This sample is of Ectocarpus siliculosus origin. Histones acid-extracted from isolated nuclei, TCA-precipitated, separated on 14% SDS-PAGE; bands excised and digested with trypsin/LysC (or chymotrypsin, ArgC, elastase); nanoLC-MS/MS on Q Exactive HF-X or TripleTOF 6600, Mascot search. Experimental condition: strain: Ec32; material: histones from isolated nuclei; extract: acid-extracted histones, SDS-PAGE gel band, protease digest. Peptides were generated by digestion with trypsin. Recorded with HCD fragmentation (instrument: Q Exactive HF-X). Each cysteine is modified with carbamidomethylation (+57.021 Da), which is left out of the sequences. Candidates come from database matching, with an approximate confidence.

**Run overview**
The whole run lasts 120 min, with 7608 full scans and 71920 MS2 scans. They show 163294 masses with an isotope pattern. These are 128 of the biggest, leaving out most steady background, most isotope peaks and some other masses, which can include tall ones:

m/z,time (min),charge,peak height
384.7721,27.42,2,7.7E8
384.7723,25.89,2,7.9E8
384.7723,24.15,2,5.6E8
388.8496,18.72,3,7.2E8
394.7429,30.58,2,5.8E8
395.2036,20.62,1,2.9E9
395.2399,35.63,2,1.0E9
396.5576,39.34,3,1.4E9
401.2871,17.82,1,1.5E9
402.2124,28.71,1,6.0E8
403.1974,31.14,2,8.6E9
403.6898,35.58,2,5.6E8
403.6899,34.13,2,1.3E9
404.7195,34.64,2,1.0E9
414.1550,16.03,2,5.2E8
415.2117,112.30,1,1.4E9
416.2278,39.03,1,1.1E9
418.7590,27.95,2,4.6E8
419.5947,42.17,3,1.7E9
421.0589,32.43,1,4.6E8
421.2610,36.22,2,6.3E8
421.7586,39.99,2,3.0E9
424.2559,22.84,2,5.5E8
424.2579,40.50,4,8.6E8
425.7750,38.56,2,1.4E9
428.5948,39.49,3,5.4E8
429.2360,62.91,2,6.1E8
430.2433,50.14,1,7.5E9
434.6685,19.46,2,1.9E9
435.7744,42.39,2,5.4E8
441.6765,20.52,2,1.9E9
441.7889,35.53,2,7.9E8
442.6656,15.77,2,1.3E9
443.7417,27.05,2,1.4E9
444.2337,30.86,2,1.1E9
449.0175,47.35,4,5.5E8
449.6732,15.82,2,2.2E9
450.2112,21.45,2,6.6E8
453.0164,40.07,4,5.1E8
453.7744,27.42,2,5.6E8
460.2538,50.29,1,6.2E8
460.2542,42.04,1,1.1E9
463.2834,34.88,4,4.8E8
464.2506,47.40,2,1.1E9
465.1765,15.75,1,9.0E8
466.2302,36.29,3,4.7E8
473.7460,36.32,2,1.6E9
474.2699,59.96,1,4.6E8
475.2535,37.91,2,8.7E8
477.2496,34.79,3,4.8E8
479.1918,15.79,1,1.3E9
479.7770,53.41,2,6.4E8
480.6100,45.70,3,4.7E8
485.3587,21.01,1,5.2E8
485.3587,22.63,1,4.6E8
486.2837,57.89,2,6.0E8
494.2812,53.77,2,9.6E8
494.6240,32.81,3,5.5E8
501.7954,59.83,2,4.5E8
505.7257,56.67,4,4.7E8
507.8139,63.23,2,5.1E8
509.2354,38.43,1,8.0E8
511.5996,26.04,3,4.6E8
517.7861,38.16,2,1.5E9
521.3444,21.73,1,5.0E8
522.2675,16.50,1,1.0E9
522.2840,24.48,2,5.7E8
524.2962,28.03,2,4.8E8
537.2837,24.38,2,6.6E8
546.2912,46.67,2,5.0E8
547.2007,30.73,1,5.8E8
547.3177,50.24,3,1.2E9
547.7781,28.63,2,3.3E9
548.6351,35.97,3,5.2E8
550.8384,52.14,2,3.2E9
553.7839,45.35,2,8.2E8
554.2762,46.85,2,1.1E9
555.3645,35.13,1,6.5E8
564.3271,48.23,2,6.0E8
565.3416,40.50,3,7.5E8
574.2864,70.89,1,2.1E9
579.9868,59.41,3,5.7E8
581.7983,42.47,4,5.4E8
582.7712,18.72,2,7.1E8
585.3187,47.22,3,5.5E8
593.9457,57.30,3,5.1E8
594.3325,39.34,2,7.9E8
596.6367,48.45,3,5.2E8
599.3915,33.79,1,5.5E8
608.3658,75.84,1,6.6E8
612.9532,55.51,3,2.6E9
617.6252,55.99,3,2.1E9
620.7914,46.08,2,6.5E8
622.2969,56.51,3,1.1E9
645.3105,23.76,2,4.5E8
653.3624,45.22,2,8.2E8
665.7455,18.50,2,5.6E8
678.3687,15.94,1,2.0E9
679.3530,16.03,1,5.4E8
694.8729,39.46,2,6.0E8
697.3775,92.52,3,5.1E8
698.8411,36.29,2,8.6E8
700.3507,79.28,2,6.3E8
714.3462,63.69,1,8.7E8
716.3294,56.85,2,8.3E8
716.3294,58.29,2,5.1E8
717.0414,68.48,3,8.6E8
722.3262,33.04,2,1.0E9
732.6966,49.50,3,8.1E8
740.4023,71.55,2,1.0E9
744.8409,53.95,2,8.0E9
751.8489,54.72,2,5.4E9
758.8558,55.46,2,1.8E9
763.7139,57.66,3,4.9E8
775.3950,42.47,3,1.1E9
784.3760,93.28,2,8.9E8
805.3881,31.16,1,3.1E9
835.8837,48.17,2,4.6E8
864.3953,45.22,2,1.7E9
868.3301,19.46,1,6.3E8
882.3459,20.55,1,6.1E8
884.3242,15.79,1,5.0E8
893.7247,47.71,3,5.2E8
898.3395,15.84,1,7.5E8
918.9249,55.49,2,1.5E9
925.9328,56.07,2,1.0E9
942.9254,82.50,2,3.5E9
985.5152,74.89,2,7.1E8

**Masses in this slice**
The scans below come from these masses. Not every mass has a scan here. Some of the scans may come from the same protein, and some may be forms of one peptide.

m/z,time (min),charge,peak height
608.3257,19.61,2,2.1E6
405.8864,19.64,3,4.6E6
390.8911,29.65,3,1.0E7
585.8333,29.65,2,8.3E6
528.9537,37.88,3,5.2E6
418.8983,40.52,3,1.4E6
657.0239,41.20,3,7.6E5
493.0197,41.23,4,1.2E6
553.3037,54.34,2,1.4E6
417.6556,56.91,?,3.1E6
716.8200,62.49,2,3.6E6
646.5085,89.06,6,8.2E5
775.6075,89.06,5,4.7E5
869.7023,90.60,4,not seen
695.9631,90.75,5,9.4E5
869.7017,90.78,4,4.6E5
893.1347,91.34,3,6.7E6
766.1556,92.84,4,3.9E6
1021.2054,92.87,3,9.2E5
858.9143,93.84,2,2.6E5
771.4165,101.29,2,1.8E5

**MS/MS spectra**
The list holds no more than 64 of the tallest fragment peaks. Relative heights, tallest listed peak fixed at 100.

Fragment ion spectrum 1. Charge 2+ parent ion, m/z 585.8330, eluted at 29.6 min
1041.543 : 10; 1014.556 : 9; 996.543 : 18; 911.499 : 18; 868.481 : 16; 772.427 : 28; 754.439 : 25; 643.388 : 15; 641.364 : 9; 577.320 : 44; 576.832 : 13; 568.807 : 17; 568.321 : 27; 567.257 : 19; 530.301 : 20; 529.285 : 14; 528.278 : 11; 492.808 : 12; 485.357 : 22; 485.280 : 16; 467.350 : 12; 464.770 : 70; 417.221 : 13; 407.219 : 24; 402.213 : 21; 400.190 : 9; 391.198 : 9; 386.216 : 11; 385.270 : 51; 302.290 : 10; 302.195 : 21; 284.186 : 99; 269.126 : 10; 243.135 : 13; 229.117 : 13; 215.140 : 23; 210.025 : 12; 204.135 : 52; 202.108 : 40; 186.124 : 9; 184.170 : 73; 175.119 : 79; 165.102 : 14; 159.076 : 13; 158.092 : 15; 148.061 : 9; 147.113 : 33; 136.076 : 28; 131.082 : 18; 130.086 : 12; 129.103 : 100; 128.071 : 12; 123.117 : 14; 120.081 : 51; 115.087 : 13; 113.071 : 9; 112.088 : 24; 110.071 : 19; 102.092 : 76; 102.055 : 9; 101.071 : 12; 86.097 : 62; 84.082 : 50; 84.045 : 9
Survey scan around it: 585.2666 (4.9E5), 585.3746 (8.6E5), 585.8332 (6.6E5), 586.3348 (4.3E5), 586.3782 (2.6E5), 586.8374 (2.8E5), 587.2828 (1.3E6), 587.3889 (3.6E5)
Peptide: LERELLNQR
Posterior probability: 99%
Annotation: imm E-H2O = 84.045, imm L/I = 86.097, imm Q = 101.071, imm E = 102.055, imm R-NH3 = 112.088, y1-NH3 = 158.092, y1 = 175.119, a2 = 215.140, b2 = 243.135, y3-NH3 = 400.190, y3 = 417.221, y7 2+ = 464.770, b4 = 528.278, y8 2+ = 529.285, y4 = 530.301, precursor-H2O 2+ = 576.832, precursor-NH3 2+ = 577.320, b5 = 641.364, y5 = 643.388, b6 = 754.439, y6 = 772.427, b7 = 868.481, y7-NH3 = 911.499, b8 = 996.543

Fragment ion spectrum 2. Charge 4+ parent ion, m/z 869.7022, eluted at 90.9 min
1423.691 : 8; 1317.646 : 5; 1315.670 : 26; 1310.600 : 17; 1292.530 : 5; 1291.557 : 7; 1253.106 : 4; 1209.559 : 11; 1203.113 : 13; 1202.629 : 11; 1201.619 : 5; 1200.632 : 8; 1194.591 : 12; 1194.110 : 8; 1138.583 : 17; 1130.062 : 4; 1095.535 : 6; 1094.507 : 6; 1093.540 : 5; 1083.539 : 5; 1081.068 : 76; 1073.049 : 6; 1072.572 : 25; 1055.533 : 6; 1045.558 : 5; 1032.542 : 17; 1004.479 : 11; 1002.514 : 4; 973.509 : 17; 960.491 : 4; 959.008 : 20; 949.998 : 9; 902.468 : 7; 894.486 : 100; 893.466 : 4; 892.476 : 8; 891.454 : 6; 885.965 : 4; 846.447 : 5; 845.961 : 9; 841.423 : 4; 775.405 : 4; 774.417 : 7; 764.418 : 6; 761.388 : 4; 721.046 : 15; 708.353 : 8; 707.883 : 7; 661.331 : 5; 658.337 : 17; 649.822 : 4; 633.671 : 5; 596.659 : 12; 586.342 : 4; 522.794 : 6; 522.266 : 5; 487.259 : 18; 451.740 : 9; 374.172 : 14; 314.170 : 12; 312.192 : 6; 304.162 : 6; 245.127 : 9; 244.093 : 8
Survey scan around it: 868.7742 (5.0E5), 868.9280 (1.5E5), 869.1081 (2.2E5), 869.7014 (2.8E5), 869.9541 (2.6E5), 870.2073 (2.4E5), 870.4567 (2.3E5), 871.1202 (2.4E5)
Peptide: TPLPDHIQAVQDPFEPYLQDIIKEVREER
Posterior probability: 99%
Annotation: internal QD = 244.093, internal PF = 245.127, y2 = 304.162, b3 = 312.192, internal PFE = 374.172, b8 2+ = 451.740, b9 2+ = 487.259, y9 2+ = 586.342, y14 3+ = 596.659, b12-NH3 2+ = 649.822, b12 2+ = 658.337, b6 = 661.331, y11 2+ = 707.883, y17 3+ = 721.046, b7 = 774.417, y13 2+ = 845.961, y14-NH3 2+ = 885.965, y14 2+ = 894.486, b8 = 902.468, y15-H2O 2+ = 949.998, y15 2+ = 959.008, b9 = 973.509, y16 2+ = 1032.542, y26 3+ = 1055.533, b10 = 1072.572, y17 2+ = 1081.068, b19 2+ = 1095.535, y18-NH3 2+ = 1130.062, y18 2+ = 1138.583, y19-NH3 2+ = 1194.110, b11 = 1200.632, b12 = 1315.670
Likely interfering peptide: EALLTDSDALWAEFR/2 at m/z 868.93, with b3 = 314.170, y4 = 522.266, y10 = 1209.559, y11 = 1310.600, y12 = 1423.691

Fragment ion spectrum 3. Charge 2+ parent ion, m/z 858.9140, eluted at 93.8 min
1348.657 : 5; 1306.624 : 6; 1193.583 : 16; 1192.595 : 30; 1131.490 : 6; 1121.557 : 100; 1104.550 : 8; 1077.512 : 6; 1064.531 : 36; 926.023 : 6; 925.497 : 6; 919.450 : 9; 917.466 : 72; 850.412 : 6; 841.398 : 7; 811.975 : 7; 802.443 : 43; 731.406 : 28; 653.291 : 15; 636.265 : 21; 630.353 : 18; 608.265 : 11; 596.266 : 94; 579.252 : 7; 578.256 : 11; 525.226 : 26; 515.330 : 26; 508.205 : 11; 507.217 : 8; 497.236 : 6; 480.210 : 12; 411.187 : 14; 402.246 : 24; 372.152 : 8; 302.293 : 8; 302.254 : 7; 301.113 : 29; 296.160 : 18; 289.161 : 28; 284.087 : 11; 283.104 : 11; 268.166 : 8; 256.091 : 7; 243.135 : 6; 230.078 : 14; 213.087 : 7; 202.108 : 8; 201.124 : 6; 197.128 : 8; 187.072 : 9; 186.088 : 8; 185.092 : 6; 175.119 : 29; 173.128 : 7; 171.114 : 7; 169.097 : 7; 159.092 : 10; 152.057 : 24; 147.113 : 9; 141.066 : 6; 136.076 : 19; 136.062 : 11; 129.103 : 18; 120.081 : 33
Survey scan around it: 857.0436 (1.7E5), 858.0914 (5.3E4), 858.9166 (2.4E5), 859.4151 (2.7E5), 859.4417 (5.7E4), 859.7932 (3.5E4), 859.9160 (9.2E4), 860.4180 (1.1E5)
Peptide: [Gln->pyro-Glu]-QLADNAGFDATDLLNR
Posterior probability: 99%
Annotation: imm F = 120.081, y1 = 175.119, internal NA = 186.088, internal AD = 187.072, a2 = 197.128, internal DN = 230.078, a3 = 268.166, y2 = 289.161, b3 = 296.160, internal ADN = 301.113, internal ADNA = 372.152, y3 = 402.246, b4 = 411.187, a5 = 497.236, b5-H2O = 507.217, b5-NH3 = 508.205, y4 = 515.330, b5 = 525.226, b6-H2O = 578.256, b6 = 596.266, y5 = 630.353, b7-NH3 = 636.265, b7 = 653.291, y6 = 731.406, y7 = 802.443, y8 = 917.466, y9 = 1064.531, y10 = 1121.557, y11 = 1192.595, y12 = 1306.624

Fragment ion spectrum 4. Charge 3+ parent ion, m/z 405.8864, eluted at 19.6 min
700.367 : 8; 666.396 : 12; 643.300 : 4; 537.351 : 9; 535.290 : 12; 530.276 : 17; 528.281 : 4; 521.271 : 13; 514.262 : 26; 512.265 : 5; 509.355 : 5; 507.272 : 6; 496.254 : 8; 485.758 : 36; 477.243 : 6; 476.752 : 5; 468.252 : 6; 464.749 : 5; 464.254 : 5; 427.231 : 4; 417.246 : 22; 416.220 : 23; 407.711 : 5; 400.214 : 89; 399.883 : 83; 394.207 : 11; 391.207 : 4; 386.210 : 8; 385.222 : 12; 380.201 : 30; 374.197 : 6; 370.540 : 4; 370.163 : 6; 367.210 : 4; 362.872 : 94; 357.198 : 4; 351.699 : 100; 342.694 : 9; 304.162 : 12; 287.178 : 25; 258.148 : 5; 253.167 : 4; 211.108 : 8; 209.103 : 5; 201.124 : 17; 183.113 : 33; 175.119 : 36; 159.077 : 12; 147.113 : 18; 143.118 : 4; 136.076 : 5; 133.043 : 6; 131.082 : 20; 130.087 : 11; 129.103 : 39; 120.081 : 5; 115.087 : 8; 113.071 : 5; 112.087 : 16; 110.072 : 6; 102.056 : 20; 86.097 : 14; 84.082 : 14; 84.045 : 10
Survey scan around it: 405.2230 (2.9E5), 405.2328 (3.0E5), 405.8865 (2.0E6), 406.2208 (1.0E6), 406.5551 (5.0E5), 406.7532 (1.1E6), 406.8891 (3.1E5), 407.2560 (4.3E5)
Peptide: EVREERLER
Posterior probability: 99%
Annotation: imm E-H2O = 84.045, imm L/I = 86.097, a1 = 102.056, imm R-NH3 = 112.087, y1 = 175.119, a2 = 201.124, b2-H2O = 211.108, y4 2+ = 287.178, y2 = 304.162, y5-H2O 2+ = 342.694, y5 2+ = 351.699, y8 3+ = 362.872, b3-H2O = 367.210, b3 = 385.222, precursor-H2O 3+ = 399.883, precursor-H2O 3+ isotope = 400.214, y6-NH3 2+ = 407.711, y6 2+ = 416.220, y3 = 417.246, y7-NH3 2+ = 485.758, b4-H2O = 496.254, b8-H2O 2+ = 512.265, b4 = 514.262, b8 2+ = 521.271, internal EERL = 528.281, y8-NH3 2+ = 535.290, b5 = 643.300

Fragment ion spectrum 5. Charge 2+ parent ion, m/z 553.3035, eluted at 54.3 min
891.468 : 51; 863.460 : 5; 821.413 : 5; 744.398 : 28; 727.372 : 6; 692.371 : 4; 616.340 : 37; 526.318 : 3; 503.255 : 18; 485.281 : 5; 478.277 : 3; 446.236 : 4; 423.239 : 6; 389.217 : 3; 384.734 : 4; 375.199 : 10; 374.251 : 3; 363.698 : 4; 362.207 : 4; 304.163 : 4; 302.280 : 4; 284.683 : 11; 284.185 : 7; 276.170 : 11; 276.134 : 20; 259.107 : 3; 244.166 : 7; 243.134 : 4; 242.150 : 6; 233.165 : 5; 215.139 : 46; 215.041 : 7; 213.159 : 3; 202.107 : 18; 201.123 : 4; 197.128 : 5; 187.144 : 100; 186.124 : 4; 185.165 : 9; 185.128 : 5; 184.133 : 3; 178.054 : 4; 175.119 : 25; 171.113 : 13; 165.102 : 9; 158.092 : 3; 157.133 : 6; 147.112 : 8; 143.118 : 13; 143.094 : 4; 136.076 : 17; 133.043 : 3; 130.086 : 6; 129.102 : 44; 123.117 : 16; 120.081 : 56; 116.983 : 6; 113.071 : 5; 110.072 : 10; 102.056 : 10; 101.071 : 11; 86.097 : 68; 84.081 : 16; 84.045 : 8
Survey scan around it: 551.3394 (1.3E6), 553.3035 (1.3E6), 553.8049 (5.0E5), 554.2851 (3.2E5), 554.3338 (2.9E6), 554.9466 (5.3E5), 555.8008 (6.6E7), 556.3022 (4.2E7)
Peptide: TLFQLQAER
Posterior probability: 99%
Annotation: imm E-H2O = 84.045, imm L/I = 86.097, imm Q = 101.071, imm E = 102.056, imm F = 120.081, y1-NH3 = 158.092, y1 = 175.119, a2 = 187.144, b2-H2O = 197.128, b2 = 215.139, internal QL = 242.150, internal FQ = 276.134, y2 = 304.163, b3 = 362.207, y6-H2O 2+ = 363.698, y3 = 375.199, internal LFQ = 389.217, y7 2+ = 446.236, y4 = 503.255, y5 = 616.340, y6-NH3 = 727.372, y6 = 744.398, y7 = 891.468

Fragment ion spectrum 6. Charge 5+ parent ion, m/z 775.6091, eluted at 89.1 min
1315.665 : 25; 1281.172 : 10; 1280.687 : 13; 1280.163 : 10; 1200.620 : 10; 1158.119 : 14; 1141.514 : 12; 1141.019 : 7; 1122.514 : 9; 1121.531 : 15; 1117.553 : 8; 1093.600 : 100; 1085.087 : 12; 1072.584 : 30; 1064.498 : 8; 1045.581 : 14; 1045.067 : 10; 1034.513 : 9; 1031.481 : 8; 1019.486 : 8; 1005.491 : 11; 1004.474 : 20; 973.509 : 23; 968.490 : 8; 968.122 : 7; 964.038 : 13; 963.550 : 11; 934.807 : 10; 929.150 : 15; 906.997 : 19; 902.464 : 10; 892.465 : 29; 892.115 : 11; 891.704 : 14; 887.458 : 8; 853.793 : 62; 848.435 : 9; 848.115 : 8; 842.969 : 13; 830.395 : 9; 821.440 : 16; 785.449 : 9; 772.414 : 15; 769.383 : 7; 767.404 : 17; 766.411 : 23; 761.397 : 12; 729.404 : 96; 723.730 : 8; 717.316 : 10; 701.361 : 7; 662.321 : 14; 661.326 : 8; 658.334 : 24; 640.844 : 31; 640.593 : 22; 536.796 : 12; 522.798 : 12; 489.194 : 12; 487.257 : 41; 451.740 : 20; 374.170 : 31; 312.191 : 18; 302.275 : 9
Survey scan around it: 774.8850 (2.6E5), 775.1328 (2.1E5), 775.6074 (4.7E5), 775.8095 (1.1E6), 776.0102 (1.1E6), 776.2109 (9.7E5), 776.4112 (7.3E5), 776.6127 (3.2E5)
Against scan 2, this peptide measures about 398.23 Da heavier. The peaks in common include that scan's b8, b8 2+, b9, b9 2+, b10, b11, b12 and b12 2+. Shifted by that mass, divided by the ion's charge: that scan's y9 2+ to 785.449 (y12 2+ here), y11 2+ to 906.997 (y14 2+ here), y13 2+ to 1045.067 (y16 2+ here), y14 2+ to 1093.600 (y17 2+ here), y14 3+ to 729.404 (y17 3+ here).
Peptide: TPLPDHIQAVQDPFEPYLQDIIKEVREERLER
Posterior probability: 90%
Annotation: b3 = 312.191, internal PFE = 374.170, b8 2+ = 451.740, b9 2+ = 487.257, internal DPFE = 489.194, b10 2+ = 536.796, b12 2+ = 658.334, b6 = 661.326, internal PDHIQA = 662.321, y17 3+ = 729.404, y18 3+ = 772.414, y12 2+ = 785.449, y19 3+ = 821.440, y13 2+ = 842.969, y20 3+ = 853.793, b8 = 902.464, y14 2+ = 906.997, y22 3+ = 934.807, y15 2+ = 963.550, b9 = 973.509, y16 2+ = 1045.067, b10 = 1072.584, y17-NH3 2+ = 1085.087, y17 2+ = 1093.600, y18 2+ = 1158.119, b11 = 1200.620, y20 2+ = 1280.163, b12 = 1315.665

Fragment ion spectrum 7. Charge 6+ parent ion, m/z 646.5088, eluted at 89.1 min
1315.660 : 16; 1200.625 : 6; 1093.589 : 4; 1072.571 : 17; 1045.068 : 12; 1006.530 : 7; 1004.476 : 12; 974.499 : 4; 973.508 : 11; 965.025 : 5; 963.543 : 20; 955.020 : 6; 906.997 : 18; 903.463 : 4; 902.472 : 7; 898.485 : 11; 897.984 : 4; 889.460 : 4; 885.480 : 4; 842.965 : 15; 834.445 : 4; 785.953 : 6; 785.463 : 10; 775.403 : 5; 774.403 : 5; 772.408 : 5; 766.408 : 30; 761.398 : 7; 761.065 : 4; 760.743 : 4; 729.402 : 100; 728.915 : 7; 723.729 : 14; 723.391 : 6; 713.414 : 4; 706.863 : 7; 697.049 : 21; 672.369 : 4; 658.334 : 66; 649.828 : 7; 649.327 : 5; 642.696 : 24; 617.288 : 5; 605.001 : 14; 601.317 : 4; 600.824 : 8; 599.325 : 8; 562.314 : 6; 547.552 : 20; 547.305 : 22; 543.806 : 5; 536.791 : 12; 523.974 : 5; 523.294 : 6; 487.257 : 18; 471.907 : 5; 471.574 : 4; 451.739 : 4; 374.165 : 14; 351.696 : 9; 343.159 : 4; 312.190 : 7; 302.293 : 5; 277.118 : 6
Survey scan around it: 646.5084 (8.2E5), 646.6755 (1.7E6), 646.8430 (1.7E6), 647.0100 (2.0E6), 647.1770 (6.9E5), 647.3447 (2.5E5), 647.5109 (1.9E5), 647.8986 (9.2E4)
Same neutral mass as scan 6, at another charge and at about the same time. Recurring here: that scan's y12 2+, y13 2+, y14 2+, y15 2+, y16 2+, y17 2+, y17 3+ and y18 3+.
Peptide: TPLPDHIQAVQDPFEPYLQDIIKEVREERLER
Posterior probability: 99%
Annotation: internal FE = 277.118, b3 = 312.190, internal VQD = 343.159, y5 2+ = 351.696, b8 2+ = 451.739, b9 2+ = 487.257, y12 3+ = 523.974, b10 2+ = 536.791, y8 2+ = 543.806, y13 3+ = 562.314, y9-H2O 2+ = 599.325, b11 2+ = 600.824, y14 3+ = 605.001, internal PYLQD = 617.288, y15 3+ = 642.696, b12-H2O 2+ = 649.327, b12-NH3 2+ = 649.828, b12 2+ = 658.334, y10 2+ = 672.369, y16 3+ = 697.049, b13 2+ = 706.863, y11 2+ = 728.915, y17 3+ = 729.402, y18 3+ = 772.408, b7 = 774.403, y12 2+ = 785.463, y13-NH3 2+ = 834.445, y13 2+ = 842.965, y14-H2O 2+ = 897.984, y14-NH3 2+ = 898.485, b8 = 902.472, y14 2+ = 906.997, y15-NH3 2+ = 955.020, y15 2+ = 963.543, b9 = 973.508, y16 2+ = 1045.068, b10 = 1072.571, y17 2+ = 1093.589, b11 = 1200.625, b12 = 1315.660

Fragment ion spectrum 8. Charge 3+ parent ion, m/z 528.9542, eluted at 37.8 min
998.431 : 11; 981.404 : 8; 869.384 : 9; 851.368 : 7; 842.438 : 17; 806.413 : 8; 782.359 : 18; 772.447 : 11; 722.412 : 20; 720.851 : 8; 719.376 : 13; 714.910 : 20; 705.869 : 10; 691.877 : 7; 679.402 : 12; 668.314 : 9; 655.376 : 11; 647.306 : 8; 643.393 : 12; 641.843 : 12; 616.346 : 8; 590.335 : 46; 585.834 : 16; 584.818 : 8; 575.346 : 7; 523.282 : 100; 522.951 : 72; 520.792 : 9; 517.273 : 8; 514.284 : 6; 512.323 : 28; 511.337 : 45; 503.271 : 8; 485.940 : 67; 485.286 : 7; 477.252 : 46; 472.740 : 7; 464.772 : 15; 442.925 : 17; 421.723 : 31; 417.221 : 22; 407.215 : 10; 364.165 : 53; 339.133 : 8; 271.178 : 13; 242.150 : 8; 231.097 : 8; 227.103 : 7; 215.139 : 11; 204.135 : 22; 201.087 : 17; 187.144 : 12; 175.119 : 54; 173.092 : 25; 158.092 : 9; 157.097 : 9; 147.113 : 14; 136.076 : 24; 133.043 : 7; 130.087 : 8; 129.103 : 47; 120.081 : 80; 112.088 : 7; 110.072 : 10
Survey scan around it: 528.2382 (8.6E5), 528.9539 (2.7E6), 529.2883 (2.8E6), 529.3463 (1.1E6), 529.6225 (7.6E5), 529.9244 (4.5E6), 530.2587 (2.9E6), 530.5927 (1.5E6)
Against scan 1, this peptide measures about 414.19 Da heavier. Recurring here: scan 1's y1, y3, y5 and y7 2+.
Peptide: EERLERELLNQR
Posterior probability: 99%
Annotation: imm R-NH3 = 112.088, y1-NH3 = 158.092, y1 = 175.119, a2 = 231.097, b6 2+ = 407.215, y3 = 417.221, y10 3+ = 442.925, y7 2+ = 464.772, y11 3+ = 485.940, internal RELL = 512.323, precursor-H2O 3+ = 522.951, precursor-NH3 3+ = 523.282, b9 2+ = 584.818, y9 2+ = 585.834, b10 2+ = 641.843, y5 = 643.393, y10-NH3 2+ = 655.376, b11 2+ = 705.869

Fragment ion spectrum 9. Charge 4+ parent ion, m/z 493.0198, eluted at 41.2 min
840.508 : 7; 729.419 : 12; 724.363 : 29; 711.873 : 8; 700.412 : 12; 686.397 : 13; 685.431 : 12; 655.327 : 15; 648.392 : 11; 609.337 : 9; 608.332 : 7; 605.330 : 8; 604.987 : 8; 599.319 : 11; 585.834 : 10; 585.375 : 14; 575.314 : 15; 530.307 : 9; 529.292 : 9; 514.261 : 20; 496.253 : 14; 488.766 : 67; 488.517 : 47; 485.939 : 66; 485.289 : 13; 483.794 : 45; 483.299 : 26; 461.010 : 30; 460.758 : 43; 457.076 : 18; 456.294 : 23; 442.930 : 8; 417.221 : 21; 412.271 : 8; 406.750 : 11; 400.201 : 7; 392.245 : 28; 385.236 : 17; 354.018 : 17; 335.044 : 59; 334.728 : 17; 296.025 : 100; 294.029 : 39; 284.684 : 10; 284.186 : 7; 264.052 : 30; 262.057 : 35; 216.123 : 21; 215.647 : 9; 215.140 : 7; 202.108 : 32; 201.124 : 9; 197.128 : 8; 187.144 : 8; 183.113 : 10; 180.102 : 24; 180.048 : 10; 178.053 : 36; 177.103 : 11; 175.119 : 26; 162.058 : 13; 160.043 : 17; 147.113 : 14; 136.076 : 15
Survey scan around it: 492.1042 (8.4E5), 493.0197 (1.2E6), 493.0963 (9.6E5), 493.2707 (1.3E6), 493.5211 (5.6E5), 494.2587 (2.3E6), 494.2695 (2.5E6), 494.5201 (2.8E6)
Relative to scan 8, this peptide measures about 384.21 Da heavier. Recurring here: scan 8's y1, y3, y9 2+, y10 3+ and y11 3+. Moved by the same mass, divided by the ion's charge: that scan's b6 2+ to 599.319 (b9 2+ here).
Peptide: EVREERLERELLNQR
Posterior probability: 99%
Annotation: y1 = 175.119, a2 = 201.124, b6 2+ = 400.201, y3 = 417.221, y10 3+ = 442.930, y14 4+ = 460.758, y14 4+ isotope = 461.010, y11 3+ = 485.939, precursor-H2O 4+ = 488.517, precursor-NH3 4+ = 488.766, b4-H2O = 496.253, b4 = 514.261, y8 2+ = 529.292, y4 = 530.307, y9 2+ = 585.834, b9 2+ = 599.319, b10-NH3 2+ = 655.327, b11-NH3 2+ = 711.873

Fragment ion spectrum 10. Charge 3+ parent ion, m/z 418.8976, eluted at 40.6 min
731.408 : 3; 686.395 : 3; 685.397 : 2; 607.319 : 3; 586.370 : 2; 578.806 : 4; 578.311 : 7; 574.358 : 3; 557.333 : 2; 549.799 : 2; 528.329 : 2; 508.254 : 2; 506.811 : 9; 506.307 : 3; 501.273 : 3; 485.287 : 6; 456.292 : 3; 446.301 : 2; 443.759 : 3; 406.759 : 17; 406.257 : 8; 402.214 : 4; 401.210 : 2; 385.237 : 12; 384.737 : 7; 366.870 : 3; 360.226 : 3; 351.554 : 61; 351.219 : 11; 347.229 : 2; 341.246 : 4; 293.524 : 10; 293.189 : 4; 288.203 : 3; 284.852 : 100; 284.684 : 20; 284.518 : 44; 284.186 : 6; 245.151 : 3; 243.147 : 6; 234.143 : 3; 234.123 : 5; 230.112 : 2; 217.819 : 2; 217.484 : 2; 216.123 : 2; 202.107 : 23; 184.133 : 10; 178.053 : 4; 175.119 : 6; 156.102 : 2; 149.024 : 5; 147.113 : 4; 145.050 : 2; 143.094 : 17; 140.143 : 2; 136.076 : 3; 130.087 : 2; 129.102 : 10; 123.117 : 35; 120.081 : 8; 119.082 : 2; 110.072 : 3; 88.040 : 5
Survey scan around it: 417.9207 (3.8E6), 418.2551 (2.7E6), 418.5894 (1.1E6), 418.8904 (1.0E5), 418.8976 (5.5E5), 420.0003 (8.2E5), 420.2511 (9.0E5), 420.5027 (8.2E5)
Peptide: unidentified

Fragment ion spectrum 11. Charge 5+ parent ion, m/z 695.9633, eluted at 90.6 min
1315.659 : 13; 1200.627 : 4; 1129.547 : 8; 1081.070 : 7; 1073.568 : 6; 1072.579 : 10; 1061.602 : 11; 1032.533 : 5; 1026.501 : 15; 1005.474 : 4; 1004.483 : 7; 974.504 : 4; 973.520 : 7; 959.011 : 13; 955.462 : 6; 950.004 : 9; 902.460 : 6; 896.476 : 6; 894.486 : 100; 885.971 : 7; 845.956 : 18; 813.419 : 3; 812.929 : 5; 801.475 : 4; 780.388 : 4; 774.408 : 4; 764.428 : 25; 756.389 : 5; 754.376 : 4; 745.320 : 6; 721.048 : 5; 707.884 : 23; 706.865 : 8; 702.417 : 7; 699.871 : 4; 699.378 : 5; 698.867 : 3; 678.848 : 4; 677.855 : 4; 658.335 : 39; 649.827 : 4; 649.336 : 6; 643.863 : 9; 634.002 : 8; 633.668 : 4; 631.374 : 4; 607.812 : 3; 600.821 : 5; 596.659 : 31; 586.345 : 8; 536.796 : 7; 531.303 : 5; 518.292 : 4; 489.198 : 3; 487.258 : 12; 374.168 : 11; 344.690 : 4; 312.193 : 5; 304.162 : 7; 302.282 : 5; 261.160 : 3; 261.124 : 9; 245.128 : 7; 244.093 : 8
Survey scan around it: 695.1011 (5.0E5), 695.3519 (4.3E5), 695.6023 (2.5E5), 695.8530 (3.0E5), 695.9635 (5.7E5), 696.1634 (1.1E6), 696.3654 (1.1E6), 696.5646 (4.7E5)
The same neutral mass as scan 2, at another charge and at about the same time. Recurring here: scan 2's y11 2+, y13 2+, y14 2+, y14 3+, y15 2+, y16 2+, y17 2+ and y17 3+.
Peptide: TPLPDHIQAVQDPFEPYLQDIIKEVREER
Posterior probability: 99%
Annotation: internal QD = 244.093, internal PF = 245.128, internal PY = 261.124, y2 = 304.162, b3 = 312.193, y5 2+ = 344.690, internal PFE = 374.168, b9 2+ = 487.258, internal DPFE = 489.198, b10 2+ = 536.796, y9 2+ = 586.345, y14 3+ = 596.659, b11 2+ = 600.821, y10 2+ = 643.863, b12-H2O 2+ = 649.336, b12-NH3 2+ = 649.827, b12 2+ = 658.335, y11-H2O 2+ = 698.867, y11-NH3 2+ = 699.378, b13 2+ = 706.865, y11 2+ = 707.884, y17 3+ = 721.048, b7-H2O = 756.389, y12 2+ = 764.428, b7 = 774.408, b14 2+ = 780.388, y13 2+ = 845.956, y14-NH3 2+ = 885.971, y14 2+ = 894.486, b8 = 902.460, y15-H2O 2+ = 950.004, y15 2+ = 959.011, b9 = 973.520, y16 2+ = 1032.533, b10 = 1072.579, y17 2+ = 1081.070, b11 = 1200.627, b12 = 1315.659

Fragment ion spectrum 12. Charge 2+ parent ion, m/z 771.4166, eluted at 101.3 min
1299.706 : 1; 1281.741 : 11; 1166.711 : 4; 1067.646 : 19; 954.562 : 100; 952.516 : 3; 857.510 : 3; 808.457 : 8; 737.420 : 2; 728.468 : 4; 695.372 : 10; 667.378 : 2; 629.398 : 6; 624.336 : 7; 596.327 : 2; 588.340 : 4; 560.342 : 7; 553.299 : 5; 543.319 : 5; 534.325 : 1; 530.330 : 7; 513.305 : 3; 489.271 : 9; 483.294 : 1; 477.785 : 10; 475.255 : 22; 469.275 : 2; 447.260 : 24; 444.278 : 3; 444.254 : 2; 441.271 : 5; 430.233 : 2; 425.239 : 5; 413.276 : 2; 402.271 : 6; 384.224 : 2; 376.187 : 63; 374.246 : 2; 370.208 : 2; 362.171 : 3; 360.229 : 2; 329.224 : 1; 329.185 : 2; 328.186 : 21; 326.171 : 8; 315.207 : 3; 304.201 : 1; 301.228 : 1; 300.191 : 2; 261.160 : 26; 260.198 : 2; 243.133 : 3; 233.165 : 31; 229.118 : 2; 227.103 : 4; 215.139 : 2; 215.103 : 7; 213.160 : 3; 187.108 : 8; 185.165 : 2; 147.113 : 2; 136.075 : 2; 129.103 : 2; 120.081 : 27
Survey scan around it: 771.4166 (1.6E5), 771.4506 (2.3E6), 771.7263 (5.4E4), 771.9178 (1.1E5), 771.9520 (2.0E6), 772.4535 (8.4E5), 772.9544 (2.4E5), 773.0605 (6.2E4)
Peptide: LESFIFDVFPLSK
Posterior probability: 90%
Annotation: imm F = 120.081, y1-H2O = 129.103, y1 = 147.113, a2 = 215.139, b2 = 243.133, y3-H2O = 329.224, y4 = 444.278, y8 = 952.516, y11 = 1299.706
Likely interfering peptide: FLDVLPEVVQAALK/2 at m/z 771.45, with y2 = 260.198, b2 = 261.160, b3 = 376.187, y4 = 402.271, b4 = 475.255, y5 = 530.330, b5 = 588.340, y6 = 629.398, y7 = 728.468, y8 = 857.510, y9 = 954.562, y10 = 1067.646, y11 = 1166.711, y12 = 1281.741

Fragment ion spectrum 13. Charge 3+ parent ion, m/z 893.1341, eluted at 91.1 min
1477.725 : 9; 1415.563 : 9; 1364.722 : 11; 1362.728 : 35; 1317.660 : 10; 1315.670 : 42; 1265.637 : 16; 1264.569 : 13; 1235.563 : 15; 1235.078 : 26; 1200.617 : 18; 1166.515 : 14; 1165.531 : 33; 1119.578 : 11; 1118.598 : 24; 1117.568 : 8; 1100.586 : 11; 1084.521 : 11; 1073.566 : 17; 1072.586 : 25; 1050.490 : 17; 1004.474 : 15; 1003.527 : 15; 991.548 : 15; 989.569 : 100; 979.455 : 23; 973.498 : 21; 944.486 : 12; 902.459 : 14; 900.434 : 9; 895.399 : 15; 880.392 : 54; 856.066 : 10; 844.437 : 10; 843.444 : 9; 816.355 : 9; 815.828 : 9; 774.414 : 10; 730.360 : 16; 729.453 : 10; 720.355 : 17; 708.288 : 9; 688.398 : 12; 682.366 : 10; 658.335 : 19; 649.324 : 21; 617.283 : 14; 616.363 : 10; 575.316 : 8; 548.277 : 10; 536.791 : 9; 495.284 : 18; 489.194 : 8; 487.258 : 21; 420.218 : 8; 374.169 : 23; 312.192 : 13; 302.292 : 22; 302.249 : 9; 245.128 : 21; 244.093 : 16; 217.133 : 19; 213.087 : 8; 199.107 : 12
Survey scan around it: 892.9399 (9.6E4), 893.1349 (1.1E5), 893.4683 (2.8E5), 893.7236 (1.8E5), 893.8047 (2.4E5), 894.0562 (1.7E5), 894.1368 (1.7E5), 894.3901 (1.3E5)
Compared with scan 2, the neutral mass is about 798.40 Da lighter. Recurring here: that scan's b7, b8, b9, b9 2+, b10, b11, b12 and b12 2+. Moved by the same mass, divided by the ion's charge: that scan's y14 2+ to 495.284 (y8 2+ here).
Peptide: TPLPDHIQAVQDPFEPYLQDIIK
Posterior probability: 99%
Annotation: b2 = 199.107, internal PD = 213.087, internal PF-CO = 217.133, internal QD = 244.093, internal PF = 245.128, b3 = 312.192, internal PFE = 374.169, b9 2+ = 487.258, internal DPFE = 489.194, y8 2+ = 495.284, b10 2+ = 536.791, y5 = 616.363, b12-H2O 2+ = 649.324, b12 2+ = 658.335, y6 = 729.453, b7 = 774.414, y14-NH3 2+ = 844.437, b8 = 902.459, b9 = 973.498, y8 = 989.569, b10 = 1072.586, y9-H2O = 1100.586, y9 = 1118.598, b11 = 1200.617, b12 = 1315.670, y11 = 1362.728
Likely interfering peptide: AGYRDGFGASGSCEVDAVCATQSGTR/3 at m/z 893.72, with y4 = 420.218, y5 = 548.277, y8 = 880.392, b9 = 895.399, y9 = 979.455, y11 = 1165.531, b14 = 1415.563

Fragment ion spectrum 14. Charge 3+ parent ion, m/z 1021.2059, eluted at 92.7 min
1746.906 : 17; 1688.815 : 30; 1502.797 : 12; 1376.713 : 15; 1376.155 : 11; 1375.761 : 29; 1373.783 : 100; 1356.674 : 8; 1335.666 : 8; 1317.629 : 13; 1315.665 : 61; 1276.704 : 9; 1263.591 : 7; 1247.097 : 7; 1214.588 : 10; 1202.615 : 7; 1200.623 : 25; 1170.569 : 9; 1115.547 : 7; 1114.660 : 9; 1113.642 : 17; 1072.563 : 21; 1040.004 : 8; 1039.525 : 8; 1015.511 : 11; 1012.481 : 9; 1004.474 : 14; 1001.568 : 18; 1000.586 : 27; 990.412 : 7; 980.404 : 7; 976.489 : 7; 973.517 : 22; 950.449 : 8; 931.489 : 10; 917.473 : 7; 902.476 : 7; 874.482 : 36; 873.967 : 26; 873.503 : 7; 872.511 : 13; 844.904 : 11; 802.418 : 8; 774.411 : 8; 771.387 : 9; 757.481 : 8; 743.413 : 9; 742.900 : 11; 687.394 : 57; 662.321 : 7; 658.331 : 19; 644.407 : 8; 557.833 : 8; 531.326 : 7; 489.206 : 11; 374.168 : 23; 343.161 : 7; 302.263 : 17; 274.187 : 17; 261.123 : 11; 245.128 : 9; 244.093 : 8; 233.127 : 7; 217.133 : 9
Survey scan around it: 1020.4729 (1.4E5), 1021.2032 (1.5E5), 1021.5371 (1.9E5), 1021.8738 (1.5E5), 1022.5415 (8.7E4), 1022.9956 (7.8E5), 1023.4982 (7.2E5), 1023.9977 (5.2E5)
Relative to scan 13, this peptide measures about 384.22 Da heavier. Recurring here: that scan's b7, b8, b9, b10, b11, b12 and b12 2+. Moved by the same mass, divided by the ion's charge: scan 13's y5 to 1000.586 (y8 here), y8 to 1373.783 (y11 here), y8 2+ to 687.394 (y11 2+ here), y9 to 1502.797 (y12 here), y11 to 1746.906 (y14 here).
Peptide: TPLPDHIQAVQDPFEPYLQDIIKEVR
Posterior probability: 99%
Annotation: internal PF-CO = 217.133, internal PY-CO = 233.127, internal QD = 244.093, internal PF = 245.128, internal PY = 261.123, y2 = 274.187, internal VQD = 343.161, internal PFE = 374.168, y4 = 531.326, y5 = 644.407, b12 2+ = 658.331, internal PDHIQA = 662.321, y11 2+ = 687.394, y12-H2O 2+ = 742.900, y12-NH3 2+ = 743.413, y6 = 757.481, b14-H2O 2+ = 771.387, b7 = 774.411, b15 2+ = 844.904, y7 = 872.511, y14 2+ = 873.967, b8 = 902.476, y23 3+ = 917.473, y15 2+ = 931.489, b9 = 973.517, y8 = 1000.586, precursor-NH3 3+ = 1015.511, b10 = 1072.563, y9 = 1113.642, b11 = 1200.623, y10 = 1276.704, b12 = 1315.665, y11 = 1373.783, y12 = 1502.797, b15 = 1688.815, y14 = 1746.906

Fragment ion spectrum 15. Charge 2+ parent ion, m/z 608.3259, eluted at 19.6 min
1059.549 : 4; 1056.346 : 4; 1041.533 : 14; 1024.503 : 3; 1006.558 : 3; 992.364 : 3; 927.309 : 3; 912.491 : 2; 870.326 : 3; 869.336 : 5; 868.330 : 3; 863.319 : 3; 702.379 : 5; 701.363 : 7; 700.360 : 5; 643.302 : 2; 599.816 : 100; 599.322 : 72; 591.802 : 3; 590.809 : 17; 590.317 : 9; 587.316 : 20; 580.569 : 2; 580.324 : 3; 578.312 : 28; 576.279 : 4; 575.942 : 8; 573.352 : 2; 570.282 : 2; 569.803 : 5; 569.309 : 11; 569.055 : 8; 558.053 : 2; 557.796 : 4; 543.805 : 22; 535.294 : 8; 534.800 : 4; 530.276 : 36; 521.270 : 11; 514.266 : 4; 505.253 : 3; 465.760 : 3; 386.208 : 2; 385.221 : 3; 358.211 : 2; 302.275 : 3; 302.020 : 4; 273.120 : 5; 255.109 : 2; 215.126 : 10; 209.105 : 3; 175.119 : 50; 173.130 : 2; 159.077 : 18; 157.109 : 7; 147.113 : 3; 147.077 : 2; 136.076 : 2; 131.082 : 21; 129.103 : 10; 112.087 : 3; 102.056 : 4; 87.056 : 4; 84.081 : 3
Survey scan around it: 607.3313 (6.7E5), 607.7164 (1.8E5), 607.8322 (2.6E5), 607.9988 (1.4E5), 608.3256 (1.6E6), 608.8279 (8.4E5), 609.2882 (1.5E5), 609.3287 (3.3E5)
The same neutral mass as scan 4, in a different charge state and at about the same time. Recurring here: scan 4's b3, b4, b5, b8 2+ and y1.
Peptide: EVREERLER
Posterior probability: 95%
Annotation: a1 = 102.056, imm R-NH3 = 112.087, y1-H2O = 157.109, y1 = 175.119, b3 = 385.221, b4 = 514.266, b8 2+ = 521.270, y8-H2O 2+ = 534.800, y8-NH3 2+ = 535.294, y8 2+ = 543.805, y4 = 573.352, precursor-H2O 2+ = 599.322, precursor-NH3 2+ = 599.816, b5 = 643.302, b7 = 912.491, b8-NH3 = 1024.503, b8 = 1041.533

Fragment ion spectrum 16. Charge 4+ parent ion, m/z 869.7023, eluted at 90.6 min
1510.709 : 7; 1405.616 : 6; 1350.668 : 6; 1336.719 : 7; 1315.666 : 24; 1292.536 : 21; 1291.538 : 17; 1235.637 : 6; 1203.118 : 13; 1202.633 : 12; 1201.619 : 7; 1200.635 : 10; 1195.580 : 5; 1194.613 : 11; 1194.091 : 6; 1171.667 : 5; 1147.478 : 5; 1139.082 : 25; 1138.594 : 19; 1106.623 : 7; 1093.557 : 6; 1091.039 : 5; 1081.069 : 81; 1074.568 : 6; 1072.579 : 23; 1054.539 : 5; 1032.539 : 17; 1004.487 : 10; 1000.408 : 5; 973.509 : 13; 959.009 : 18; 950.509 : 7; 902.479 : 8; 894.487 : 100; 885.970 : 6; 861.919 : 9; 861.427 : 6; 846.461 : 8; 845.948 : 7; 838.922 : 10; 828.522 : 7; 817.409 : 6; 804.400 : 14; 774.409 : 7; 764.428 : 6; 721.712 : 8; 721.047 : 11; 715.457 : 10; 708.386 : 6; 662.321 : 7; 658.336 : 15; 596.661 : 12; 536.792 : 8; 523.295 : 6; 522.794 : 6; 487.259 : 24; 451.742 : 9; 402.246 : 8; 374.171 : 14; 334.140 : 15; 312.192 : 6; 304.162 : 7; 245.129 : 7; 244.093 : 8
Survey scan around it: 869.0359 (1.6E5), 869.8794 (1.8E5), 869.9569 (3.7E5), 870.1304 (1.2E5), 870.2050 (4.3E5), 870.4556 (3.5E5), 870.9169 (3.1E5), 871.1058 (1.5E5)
The same neutral mass as scan 11, at another charge and at about the same time. Recurring here: that scan's y2, y12 2+, y14 2+, y14 3+, y15 2+, y16 2+, y17 2+ and y17 3+.
Peptide: TPLPDHIQAVQDPFEPYLQDIIKEVREER
Posterior probability: 99%
Annotation: internal QD = 244.093, internal PF = 245.129, y2 = 304.162, b3 = 312.192, internal PFE = 374.171, b8 2+ = 451.742, b9 2+ = 487.259, b10 2+ = 536.792, y14 3+ = 596.661, b12 2+ = 658.336, internal PDHIQA = 662.321, y17 3+ = 721.047, y12 2+ = 764.428, b7 = 774.409, y6 = 817.409, y14-NH3 2+ = 885.970, y14 2+ = 894.487, b8 = 902.479, y15 2+ = 959.009, b9 = 973.509, y16 2+ = 1032.539, b10 = 1072.579, y17 2+ = 1081.069, y18 2+ = 1138.594, y9 = 1171.667, y19-NH3 2+ = 1194.091, b11 = 1200.635, b12 = 1315.666

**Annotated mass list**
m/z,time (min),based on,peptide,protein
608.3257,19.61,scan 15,EVREERLER,QCR
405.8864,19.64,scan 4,EVREERLER,QCR
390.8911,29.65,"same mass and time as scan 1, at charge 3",LERELLNQR,QCR
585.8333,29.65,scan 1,LERELLNQR,QCR
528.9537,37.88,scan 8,EERLERELLNQR,QCR
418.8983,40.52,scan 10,not assigned,-
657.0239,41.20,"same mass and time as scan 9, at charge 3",EVREERLERELLNQR,QCR
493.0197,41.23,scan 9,EVREERLERELLNQR,QCR
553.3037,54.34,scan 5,TLFQLQAER,UDP-N-acetylglucosamine diphosphorylase (D8LEL4)
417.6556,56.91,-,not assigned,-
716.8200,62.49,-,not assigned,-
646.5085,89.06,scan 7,TPLPDHIQAVQDPFEPYLQDIIKEVREERLER,QCR
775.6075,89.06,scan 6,TPLPDHIQAVQDPFEPYLQDIIKEVREERLER,QCR
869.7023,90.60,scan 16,TPLPDHIQAVQDPFEPYLQDIIKEVREER,QCR
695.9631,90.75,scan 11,TPLPDHIQAVQDPFEPYLQDIIKEVREER,QCR
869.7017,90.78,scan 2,TPLPDHIQAVQDPFEPYLQDIIKEVREER,QCR
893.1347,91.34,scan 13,TPLPDHIQAVQDPFEPYLQDIIK,QCR
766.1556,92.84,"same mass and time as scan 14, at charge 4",TPLPDHIQAVQDPFEPYLQDIIKEVR,QCR
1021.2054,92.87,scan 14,TPLPDHIQAVQDPFEPYLQDIIKEVR,QCR
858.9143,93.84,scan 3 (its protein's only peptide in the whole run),[Gln->pyro-Glu]-QLADNAGFDATDLLNR,T-complex protein 1 subunit eta (D7G400) (rests on one peptide)
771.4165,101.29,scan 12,LESFIFDVFPLSK,UDP-N-acetylglucosamine diphosphorylase (D8LEL4)

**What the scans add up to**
- Scans 1, 2, 4, 6, 7, 8, 9, 11, 13, 14, 15 and 16: 8 peptides of Ubiquinol cytochrome c reductase subunit QCR7 (QCR, D8LK78). These scans cover residues 76-113 of its 113 residues.
- Scans 5 and 12: 2 peptides of UDP-N-acetylglucosamine diphosphorylase (Esi_0132_0035, D8LEL4). These scans cover residues 166-174 and 434-446 of its 536 residues.